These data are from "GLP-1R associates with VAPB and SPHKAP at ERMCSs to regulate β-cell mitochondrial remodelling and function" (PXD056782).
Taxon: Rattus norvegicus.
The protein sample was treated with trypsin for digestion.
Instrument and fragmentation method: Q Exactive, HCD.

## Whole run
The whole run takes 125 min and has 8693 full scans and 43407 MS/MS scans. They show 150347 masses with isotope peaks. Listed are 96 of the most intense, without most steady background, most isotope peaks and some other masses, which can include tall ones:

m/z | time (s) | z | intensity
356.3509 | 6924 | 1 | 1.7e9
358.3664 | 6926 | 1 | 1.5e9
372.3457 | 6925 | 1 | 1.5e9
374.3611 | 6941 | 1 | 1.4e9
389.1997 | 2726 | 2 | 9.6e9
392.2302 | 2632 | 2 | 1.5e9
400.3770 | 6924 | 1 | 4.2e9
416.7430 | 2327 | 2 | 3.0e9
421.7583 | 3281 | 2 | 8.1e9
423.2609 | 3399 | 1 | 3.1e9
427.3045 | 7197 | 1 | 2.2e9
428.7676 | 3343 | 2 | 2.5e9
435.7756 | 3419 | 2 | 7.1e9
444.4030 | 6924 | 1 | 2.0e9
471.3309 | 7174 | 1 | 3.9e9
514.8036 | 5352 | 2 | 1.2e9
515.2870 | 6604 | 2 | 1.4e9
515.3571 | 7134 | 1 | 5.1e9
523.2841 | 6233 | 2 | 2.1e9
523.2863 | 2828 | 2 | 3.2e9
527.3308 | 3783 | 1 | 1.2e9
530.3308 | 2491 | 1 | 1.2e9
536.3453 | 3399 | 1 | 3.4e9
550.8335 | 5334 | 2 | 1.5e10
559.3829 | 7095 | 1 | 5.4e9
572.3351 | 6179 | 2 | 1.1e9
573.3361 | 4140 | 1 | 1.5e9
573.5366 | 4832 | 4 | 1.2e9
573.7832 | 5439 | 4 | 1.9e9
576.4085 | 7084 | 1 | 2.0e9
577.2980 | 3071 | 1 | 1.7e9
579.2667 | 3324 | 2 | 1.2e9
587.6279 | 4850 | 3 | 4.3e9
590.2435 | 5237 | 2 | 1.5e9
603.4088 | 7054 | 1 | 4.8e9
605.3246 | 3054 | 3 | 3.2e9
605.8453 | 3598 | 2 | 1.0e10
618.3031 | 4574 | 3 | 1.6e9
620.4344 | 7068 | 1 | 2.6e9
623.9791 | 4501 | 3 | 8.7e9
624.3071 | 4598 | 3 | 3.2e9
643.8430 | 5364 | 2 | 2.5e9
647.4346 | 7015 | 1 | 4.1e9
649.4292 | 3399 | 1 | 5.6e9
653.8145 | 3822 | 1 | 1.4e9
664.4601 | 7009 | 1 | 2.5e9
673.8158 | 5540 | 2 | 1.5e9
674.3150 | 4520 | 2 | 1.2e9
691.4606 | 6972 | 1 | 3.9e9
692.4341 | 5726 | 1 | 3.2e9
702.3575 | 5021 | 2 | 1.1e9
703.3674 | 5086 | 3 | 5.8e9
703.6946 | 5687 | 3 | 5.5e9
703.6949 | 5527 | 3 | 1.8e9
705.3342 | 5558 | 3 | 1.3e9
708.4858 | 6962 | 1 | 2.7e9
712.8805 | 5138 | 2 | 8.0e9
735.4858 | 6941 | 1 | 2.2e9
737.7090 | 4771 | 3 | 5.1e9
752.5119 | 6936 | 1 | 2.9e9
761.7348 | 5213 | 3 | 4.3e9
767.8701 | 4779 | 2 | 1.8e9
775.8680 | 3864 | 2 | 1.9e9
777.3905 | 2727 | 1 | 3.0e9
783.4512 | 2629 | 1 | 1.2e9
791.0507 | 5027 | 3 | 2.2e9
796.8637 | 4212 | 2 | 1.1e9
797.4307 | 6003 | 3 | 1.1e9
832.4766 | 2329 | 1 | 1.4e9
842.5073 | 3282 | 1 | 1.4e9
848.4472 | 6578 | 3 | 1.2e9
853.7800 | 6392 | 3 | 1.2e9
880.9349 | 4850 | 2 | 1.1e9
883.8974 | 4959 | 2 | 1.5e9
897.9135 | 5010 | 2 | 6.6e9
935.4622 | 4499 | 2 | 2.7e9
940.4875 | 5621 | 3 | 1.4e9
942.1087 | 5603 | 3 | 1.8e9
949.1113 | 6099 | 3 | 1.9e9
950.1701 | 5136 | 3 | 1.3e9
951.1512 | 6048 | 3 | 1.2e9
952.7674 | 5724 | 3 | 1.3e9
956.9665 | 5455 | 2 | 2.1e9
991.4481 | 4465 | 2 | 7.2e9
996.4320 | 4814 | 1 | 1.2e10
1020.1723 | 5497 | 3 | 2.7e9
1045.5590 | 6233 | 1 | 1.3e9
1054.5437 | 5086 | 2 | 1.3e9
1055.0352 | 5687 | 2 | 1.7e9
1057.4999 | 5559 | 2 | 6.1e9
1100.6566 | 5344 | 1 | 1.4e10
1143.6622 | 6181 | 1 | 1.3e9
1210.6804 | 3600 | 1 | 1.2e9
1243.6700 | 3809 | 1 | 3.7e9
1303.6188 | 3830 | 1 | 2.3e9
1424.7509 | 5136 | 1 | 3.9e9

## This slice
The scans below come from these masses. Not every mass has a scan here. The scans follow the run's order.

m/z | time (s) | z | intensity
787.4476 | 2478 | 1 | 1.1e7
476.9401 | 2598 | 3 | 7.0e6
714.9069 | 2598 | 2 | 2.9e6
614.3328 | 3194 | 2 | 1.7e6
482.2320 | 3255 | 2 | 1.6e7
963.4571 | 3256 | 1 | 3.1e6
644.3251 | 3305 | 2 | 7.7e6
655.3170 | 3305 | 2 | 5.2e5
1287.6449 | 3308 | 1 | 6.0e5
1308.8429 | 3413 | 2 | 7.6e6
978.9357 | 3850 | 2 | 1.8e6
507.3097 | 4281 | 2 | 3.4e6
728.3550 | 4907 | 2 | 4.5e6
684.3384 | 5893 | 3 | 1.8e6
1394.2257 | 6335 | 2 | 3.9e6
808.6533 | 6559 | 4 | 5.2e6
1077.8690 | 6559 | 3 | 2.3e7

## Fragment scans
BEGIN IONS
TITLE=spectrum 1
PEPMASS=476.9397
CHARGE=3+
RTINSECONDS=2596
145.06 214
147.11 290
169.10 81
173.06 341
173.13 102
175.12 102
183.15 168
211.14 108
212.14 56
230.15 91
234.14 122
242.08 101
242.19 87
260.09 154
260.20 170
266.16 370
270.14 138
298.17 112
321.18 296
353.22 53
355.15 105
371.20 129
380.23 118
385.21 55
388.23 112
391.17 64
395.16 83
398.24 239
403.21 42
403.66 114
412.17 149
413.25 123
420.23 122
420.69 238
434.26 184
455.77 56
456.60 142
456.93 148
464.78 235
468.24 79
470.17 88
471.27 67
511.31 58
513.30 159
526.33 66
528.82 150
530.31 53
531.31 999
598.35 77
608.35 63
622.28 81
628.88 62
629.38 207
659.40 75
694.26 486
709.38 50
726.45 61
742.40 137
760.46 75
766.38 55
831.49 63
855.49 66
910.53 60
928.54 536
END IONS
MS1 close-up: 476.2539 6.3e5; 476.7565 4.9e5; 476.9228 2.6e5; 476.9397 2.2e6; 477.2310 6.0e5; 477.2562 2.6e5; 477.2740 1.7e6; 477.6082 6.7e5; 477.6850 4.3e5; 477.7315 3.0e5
Top hit: (carb)-ESLKPATKPLSSK, probability 90%
Annotated peaks:
531.31	y5
928.54	y9
266.16	y5^2
173.06	b1
321.18	y3
147.11	y1
398.24	internal KPAT
464.78	y9^2
145.06	a1
434.26	y4
183.15	internal PL-CO
513.30	y5-H2O
260.09	b2
528.82	y10^2
270.14	internal PAT
234.14	y2
298.17	internal PLS
211.14	internal PL
242.08	b2-H2O
230.15	internal TK
242.19	internal LK
169.10	internal PA
659.40	y6
760.46	y7
471.27	parent-NH3^3
831.49	y8
628.88	y12^2
910.53	y9-H2O
455.77	y9-H2O^2
212.14	internal TK-H2O
385.21	internal PLSS

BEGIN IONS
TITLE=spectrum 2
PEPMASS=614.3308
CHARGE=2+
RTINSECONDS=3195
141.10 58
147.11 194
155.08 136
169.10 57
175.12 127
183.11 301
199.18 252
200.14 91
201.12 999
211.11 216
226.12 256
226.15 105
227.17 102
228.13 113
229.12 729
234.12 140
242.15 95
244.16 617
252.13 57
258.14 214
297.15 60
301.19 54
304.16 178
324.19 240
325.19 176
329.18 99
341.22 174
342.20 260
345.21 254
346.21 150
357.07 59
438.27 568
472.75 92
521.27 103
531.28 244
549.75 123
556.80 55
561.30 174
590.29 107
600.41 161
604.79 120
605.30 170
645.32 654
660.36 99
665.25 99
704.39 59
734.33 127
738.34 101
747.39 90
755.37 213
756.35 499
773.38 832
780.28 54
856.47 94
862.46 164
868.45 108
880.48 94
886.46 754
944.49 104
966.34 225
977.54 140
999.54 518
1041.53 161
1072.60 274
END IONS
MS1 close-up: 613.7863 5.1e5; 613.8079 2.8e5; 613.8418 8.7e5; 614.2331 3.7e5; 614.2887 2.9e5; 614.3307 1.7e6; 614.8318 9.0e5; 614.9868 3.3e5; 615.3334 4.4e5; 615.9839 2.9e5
Top hit: EVLLQNGETPK, probability 99%
Annotated peaks:
201.12	a2
773.38	y7
886.46	y8
229.12	b2
645.32	y6
244.16	y2
999.54	y9
756.35	y7-NH3
342.20	b3
345.21	y3
199.18	internal LL-CO
531.28	y5
324.19	b3-H2O
211.11	b2-H2O
755.37	y7-H2O
147.11	y1
868.45	y8-H2O
226.15	y2-H2O
227.17	internal LL
242.15	internal LQ
Apparently also in the isolation window: GPPLSAVSTAAQK/2 at m/z 613.84, with b2 155.08, b3 252.13, y3 346.21, y7 704.39, y9 862.46, y11 1072.60

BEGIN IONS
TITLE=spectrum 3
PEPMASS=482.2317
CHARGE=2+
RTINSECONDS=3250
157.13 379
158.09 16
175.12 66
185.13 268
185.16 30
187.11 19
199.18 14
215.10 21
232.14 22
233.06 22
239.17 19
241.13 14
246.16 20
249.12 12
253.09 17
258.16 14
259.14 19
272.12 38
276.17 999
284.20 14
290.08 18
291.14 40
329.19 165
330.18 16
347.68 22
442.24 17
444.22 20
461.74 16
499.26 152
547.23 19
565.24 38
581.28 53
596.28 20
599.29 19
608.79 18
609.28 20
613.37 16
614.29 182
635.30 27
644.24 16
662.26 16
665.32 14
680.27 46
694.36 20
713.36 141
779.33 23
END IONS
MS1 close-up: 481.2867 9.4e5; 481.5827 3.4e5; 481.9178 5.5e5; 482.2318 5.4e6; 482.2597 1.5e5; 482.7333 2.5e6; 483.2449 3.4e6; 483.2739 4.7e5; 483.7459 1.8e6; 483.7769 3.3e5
Top hit: ALVDGPC(diox)TR, probability 85%
Annotated peaks:
276.17	y2
157.13	a2
185.13	b2
175.12	y1
680.27	y6
272.12	internal VDG
565.24	y5
779.33	y7
233.06	internal PC(diox)
215.10	internal VD
547.23	y5-H2O
187.11	internal VD-CO
259.14	y2-NH3
290.08	internal GPC(diox)
662.26	y6-H2O
158.09	y1-NH3
258.16	y2-H2O
284.20	b3

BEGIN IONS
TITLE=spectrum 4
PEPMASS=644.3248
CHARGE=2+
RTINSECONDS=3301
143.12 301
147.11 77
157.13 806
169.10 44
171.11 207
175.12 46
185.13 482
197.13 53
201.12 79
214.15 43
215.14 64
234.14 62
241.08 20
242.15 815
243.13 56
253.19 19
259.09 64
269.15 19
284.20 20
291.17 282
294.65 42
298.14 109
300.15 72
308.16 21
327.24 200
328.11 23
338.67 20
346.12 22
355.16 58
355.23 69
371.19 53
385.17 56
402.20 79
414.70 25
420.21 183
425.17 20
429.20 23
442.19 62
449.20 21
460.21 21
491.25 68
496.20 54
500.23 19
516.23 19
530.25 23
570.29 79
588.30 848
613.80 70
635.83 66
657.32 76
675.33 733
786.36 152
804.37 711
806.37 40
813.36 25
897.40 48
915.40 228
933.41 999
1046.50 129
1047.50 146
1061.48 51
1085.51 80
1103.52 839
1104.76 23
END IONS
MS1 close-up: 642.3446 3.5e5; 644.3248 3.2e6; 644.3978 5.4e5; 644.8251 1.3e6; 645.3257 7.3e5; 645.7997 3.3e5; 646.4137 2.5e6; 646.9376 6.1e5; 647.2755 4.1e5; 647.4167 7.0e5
Top hit: ALGLEESPAEGSK, probability 99%
Annotated peaks:
933.41	y9
588.30	y6
1103.52	y11
242.15	b3
157.13	a2
675.33	y7
804.37	y8
185.13	b2
143.12	internal LG-CO
291.17	y3
915.40	y9-H2O
171.11	internal LG
327.24	a4
420.21	y4
786.36	y8-H2O
1047.50	y10 M+1
1046.50	y10
298.14	internal PAE
1085.51	y11-H2O
570.29	y6-H2O
402.20	y4-H2O
147.11	y1
657.32	y7-H2O
300.15	internal GLE
355.23	b4
491.25	y5
259.09	internal EE
215.14	internal LE-CO
442.19	internal PAEGS
234.14	y2
355.16	internal PAEG
243.13	internal LE
385.17	internal ESPA
169.10	internal PA
214.15	a3
294.65	y6^2
429.20	internal GLEE
328.11	internal EES-H2O
346.12	internal EES
241.08	internal EE-H2O
284.20	internal LGL

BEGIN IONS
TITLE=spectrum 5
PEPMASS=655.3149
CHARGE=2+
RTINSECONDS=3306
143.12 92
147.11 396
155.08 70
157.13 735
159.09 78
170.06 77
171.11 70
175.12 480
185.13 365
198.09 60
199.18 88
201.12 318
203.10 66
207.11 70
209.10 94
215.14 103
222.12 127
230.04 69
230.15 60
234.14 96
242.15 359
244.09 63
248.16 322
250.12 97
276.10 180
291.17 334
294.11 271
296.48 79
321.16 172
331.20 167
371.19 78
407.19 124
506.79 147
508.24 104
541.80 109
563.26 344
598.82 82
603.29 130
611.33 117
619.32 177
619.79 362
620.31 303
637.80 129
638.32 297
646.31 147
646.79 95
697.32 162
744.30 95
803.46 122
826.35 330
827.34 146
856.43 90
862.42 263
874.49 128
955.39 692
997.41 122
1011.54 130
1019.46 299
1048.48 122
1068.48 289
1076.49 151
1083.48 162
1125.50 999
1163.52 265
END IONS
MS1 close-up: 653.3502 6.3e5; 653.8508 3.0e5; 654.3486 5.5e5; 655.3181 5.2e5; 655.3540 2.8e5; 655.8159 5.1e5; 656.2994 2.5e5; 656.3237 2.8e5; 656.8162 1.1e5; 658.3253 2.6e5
Compared with scan 4, this peptide measures about 21.98 Da heavier. Shared peaks include that scan's b2, b3, y1, y2 and y3. Shifted by that mass: that scan's y7 to 697.32, y8 to 826.35, y9 to 955.39, y10 to 1068.48, y11 to 1125.50.
Top hit: ALGLEESPAEGSK with a sodium ion in place of a proton (+21.982 Da); the site is not settled, probability 90%
Annotated peaks:
1125.50	y11
157.13	a2
955.39	y9
147.11	y1
185.13	b2
619.79	y12^2
242.15	b3
563.26	y11^2
291.17	y3
826.35	y8
1019.46	b10
1068.48	y10
1163.52	b12
697.32	y7
1076.49	b11
646.31	parent-H2O^2
234.14	y2
143.12	internal LG-CO
171.11	internal LG

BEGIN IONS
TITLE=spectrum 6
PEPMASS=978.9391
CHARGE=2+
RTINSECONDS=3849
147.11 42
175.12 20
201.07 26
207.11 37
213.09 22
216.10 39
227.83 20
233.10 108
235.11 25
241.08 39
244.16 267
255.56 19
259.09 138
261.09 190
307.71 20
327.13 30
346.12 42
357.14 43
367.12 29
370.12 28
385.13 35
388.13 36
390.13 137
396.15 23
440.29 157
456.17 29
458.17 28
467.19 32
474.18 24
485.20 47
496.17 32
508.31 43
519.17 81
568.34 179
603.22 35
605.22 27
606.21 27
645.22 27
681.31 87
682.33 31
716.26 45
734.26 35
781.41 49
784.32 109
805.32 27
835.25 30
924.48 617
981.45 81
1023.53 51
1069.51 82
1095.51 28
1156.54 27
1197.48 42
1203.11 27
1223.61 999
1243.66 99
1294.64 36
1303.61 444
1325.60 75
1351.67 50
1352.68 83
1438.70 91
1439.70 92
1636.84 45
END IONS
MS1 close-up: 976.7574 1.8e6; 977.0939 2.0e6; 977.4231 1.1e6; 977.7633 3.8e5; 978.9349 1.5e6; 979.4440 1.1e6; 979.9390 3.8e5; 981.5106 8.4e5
Top hit: MEEESGAPCVPSGN(deam)GAPVPK, probability 95%
Annotated peaks:
1223.61	y13
924.48	y10
244.16	y2
261.09	b2
568.34	y6
440.29	y4
259.09	internal EE
390.13	b3
233.10	a2
1439.70	y16 M+1
1438.70	y16
519.17	b4
1351.67	y15
485.20	internal PSGN(deam)GA
716.26	b7-H2O
357.14	internal PSGN(deam)
346.12	internal EES
147.11	y1
216.10	internal SGA
241.08	internal EE-H2O
1294.64	y14
388.13	internal EEE
370.12	internal EEE-H2O
645.22	b6-H2O
606.21	b5
201.07	internal PC

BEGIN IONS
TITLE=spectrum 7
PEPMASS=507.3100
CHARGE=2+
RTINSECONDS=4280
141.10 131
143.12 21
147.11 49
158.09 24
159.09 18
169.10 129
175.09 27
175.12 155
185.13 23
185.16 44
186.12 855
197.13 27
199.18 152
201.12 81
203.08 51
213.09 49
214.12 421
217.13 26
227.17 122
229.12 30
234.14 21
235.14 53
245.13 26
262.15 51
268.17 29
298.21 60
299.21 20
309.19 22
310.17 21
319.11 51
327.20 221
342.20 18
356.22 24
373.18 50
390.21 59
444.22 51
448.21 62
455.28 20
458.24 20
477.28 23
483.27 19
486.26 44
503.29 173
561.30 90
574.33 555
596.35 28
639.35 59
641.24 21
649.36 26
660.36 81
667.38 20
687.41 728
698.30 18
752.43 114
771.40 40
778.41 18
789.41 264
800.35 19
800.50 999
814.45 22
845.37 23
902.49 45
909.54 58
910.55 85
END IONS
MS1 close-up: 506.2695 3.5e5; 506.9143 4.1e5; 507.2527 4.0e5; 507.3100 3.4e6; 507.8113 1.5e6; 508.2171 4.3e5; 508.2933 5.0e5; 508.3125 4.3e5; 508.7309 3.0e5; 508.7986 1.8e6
Top hit: NVLLALQSR, probability 99%
Annotated peaks:
800.50	y7
186.12	a2
687.41	y6
574.33	y5
214.12	b2
327.20	b3
503.29	y4
175.12	y1
298.21	internal LLA
390.21	y3
262.15	y2
373.18	y3-NH3
245.13	y2-NH3
158.09	y1-NH3
185.13	internal LA
309.19	b3-H2O
310.17	b3-NH3
299.21	a3
Apparently also in the isolation window: LLEVLSGER/2 at m/z 508.29, with b2 227.17, b3 356.22, y4 448.21, b4 455.28, y5 561.30, y6 660.36, y7 789.41, y8 902.49

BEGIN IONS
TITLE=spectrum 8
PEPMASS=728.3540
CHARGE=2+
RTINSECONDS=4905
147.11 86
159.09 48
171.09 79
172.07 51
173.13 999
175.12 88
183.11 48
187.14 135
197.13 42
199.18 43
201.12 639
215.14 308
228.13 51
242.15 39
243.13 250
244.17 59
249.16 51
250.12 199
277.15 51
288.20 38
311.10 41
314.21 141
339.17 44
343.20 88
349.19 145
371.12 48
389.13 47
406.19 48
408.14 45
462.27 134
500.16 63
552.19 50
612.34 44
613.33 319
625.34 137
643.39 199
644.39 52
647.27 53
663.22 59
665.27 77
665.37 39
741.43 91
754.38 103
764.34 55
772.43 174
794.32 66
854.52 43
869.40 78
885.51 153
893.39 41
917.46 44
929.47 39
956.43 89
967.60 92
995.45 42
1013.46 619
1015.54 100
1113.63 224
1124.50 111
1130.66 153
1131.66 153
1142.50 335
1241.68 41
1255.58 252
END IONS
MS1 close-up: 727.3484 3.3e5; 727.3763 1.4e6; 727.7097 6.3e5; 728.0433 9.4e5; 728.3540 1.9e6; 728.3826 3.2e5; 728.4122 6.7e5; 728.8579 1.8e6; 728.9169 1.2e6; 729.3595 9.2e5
Top hit: SILEGSDEYLVCK, probability 99%
Annotated peaks:
173.13	a2
201.12	b2
1013.46	y9
1142.50	y10
215.14	internal LE-CO
1255.58	y11
243.13	internal LE
250.12	y2
349.19	y3
314.21	b3
625.34	y5
462.27	y4
1124.50	y10-H2O
754.38	y6
956.43	y8
147.11	y1
869.40	y7
277.15	internal YL
249.16	internal YL-CO
406.19	internal EYL
183.11	b2-H2O
389.13	internal EGSD
408.14	internal DEY
995.45	y9-H2O

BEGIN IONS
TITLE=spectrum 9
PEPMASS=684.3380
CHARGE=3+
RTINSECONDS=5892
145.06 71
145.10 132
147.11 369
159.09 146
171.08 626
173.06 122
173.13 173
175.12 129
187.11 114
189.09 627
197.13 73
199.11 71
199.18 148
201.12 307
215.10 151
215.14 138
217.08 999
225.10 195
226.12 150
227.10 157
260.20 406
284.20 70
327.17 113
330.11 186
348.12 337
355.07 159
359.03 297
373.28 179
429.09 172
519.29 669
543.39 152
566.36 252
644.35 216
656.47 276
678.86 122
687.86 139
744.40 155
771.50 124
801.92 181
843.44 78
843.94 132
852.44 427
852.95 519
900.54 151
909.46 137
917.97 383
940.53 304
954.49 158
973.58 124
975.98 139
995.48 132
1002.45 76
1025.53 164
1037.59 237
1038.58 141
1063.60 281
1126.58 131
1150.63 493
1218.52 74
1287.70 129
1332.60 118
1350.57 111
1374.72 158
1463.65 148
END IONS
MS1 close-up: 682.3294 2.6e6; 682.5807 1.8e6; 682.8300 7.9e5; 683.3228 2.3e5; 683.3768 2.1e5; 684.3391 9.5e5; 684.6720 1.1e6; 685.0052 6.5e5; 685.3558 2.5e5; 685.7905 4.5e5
Top hit: TDMTDISHSYEDLGLLLK, probability 99%
Annotated peaks:
217.08	b2
189.09	a2
852.95	y15^2 M+1
1150.63	y10
852.44	y15^2
260.20	y2
917.97	y16^2
147.11	y1
348.12	b3
201.12	internal IS
1063.60	y9
656.47	y6
644.35	y11^2
225.10	internal SH
330.11	b3-H2O
801.92	y14^2
373.28	y3
173.13	internal IS-CO
1374.72	y12
744.40	y13^2
543.39	y5
900.54	y8
687.86	y12^2
909.46	y16-NH3^2
843.94	y15-NH3^2
1287.70	y11
771.50	y7
678.86	y12-H2O^2
843.44	y15-H2O^2
284.20	internal LGL

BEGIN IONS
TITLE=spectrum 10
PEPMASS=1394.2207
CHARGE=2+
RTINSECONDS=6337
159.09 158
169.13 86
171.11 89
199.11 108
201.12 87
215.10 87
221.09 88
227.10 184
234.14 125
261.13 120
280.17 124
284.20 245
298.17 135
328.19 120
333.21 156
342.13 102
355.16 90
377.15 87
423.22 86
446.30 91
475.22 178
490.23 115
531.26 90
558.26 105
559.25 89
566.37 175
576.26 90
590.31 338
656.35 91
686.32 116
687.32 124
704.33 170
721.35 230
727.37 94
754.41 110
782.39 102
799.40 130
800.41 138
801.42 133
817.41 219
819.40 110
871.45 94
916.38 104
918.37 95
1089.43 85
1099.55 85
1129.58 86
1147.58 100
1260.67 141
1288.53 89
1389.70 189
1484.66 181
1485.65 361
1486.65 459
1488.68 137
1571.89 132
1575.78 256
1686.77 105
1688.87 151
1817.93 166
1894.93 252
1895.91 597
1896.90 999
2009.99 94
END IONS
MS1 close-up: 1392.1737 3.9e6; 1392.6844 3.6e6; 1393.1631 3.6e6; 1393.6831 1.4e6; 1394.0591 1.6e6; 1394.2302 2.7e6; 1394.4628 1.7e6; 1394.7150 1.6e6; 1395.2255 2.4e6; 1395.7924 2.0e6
Top hit: GILVASDSGAVELWELDENETLIVSK, probability 99%
Annotated peaks:
1575.78	y13
284.20	b3
1389.70	y12
1817.93	y15
159.09	W immonium
333.21	y3
1688.87	y14
1260.67	y11
800.41	b9
234.14	y2
1147.58	y10
871.45	b10
446.30	y4
171.11	b2
1129.58	y10-H2O
1099.55	b12

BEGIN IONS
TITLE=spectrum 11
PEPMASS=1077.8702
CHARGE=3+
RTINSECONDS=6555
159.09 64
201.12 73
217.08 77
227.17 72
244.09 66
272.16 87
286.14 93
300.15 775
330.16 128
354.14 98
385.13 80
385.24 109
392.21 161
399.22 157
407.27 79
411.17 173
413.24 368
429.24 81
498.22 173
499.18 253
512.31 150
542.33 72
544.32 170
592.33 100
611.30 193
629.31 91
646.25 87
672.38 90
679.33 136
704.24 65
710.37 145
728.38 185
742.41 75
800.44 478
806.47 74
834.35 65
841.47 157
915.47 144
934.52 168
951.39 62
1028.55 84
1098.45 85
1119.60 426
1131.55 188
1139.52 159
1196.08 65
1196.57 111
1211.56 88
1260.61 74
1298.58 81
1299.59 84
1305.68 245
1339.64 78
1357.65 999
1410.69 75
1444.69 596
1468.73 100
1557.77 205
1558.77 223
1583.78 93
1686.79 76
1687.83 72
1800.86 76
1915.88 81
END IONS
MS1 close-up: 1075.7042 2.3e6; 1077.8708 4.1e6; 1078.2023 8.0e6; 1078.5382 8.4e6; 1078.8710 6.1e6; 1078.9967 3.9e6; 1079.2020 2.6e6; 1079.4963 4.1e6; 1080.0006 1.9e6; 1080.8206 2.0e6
Top hit: ADIIVSELLGSFADNELSPECLDGAQHFLK, probability 99%
Annotated peaks:
1357.65	y12
300.15	b3
1444.69	y13
800.44	y7
413.24	b4
1558.77	y14 M+1
1557.77	y14
1131.55	y10
728.38	b7
544.32	y4
392.21	y7-NH3^2
1139.52	y21^2
841.47	b8
512.31	b5
710.37	b7-H2O
915.47	y8
679.33	y12^2
330.16	internal SEL
385.24	a4
286.14	internal LDG
672.38	y5
272.16	a3
1028.55	y9
1915.88	y17
429.24	internal IVSE
407.27	y3
1339.64	y12-H2O
217.08	internal SE
1800.86	y16
1686.79	y15
1260.61	y11
201.12	internal LS
227.17	internal II
244.09	internal NE
1196.08	y22^2

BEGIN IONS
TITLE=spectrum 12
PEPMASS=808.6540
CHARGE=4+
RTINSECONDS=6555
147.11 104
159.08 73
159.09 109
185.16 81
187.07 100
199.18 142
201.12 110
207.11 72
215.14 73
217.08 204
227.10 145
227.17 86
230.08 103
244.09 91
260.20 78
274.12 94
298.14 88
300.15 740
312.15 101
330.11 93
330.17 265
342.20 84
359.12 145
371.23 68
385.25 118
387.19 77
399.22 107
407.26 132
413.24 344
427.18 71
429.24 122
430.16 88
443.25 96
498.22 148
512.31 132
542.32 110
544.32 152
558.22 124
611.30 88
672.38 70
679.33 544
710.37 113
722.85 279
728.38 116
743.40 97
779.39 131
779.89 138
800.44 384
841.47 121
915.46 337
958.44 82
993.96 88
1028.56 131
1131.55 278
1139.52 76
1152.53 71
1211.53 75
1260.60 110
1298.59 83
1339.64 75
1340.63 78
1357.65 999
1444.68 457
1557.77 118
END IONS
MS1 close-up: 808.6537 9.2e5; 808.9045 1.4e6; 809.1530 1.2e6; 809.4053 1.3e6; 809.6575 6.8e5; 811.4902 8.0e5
The same neutral mass as scan 11, in a different charge state and at about the same time. The peaks in common include scan 11's y9, y10, y11, y12, y12^2, y13, y14 and y21^2.
Top hit: ADIIVSELLGSFADNELSPECLDGAQHFLK, probability 99%
Annotated peaks:
1357.65	y12
300.15	b3
679.33	y12^2
1444.68	y13
800.44	y7
413.24	b4
915.46	y8
722.85	y13^2
1131.55	y10
330.17	internal SEL
217.08	internal SE
544.32	y4
359.12	internal DNE
227.10	internal PE
199.18	internal II-CO
779.89	y14^2 M+1
512.31	b5
407.26	y3
779.39	y14^2
1028.56	y9
558.22	internal PECLD
429.24	internal IVSE
1557.77	y14
385.25	a4
728.38	b7
710.37	b7-H2O
201.12	internal LS
1260.60	y11
147.11	y1
230.08	internal DN
312.15	internal SEL-H2O
187.07	b2
443.25	internal SELL
330.11	internal PEC
244.09	internal NE
430.16	internal ADNE
993.96	y18^2
227.17	internal II
342.20	internal DII
958.44	y17^2
260.20	y2
1340.63	y12-NH3
1139.52	y21^2
1339.64	y12-H2O
159.08	a2
672.38	y5
371.23	internal LLGS

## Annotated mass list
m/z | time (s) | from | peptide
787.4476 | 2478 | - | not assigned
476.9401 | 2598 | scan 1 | (carb)-ESLKPATKPLSSK
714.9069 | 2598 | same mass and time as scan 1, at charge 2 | (carb)-ESLKPATKPLSSK
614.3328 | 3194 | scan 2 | EVLLQNGETPK
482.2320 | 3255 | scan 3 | ALVDGPC(diox)TR
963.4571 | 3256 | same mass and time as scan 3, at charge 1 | ALVDGPC(diox)TR
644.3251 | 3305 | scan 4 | ALGLEESPAEGSK
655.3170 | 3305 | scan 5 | ALGLEESPAEGSK with a sodium ion in place of a proton (+21.982 Da); the site is not settled
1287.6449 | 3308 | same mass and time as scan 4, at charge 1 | ALGLEESPAEGSK
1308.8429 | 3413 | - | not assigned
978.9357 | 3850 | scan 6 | MEEESGAPCVPSGN(deam)GAPVPK
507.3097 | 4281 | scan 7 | NVLLALQSR
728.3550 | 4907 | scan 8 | SILEGSDEYLVCK
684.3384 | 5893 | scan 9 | TDMTDISHSYEDLGLLLK
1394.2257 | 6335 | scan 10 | GILVASDSGAVELWELDENETLIVSK
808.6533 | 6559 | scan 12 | ADIIVSELLGSFADNELSPECLDGAQHFLK
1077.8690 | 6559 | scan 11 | ADIIVSELLGSFADNELSPECLDGAQHFLK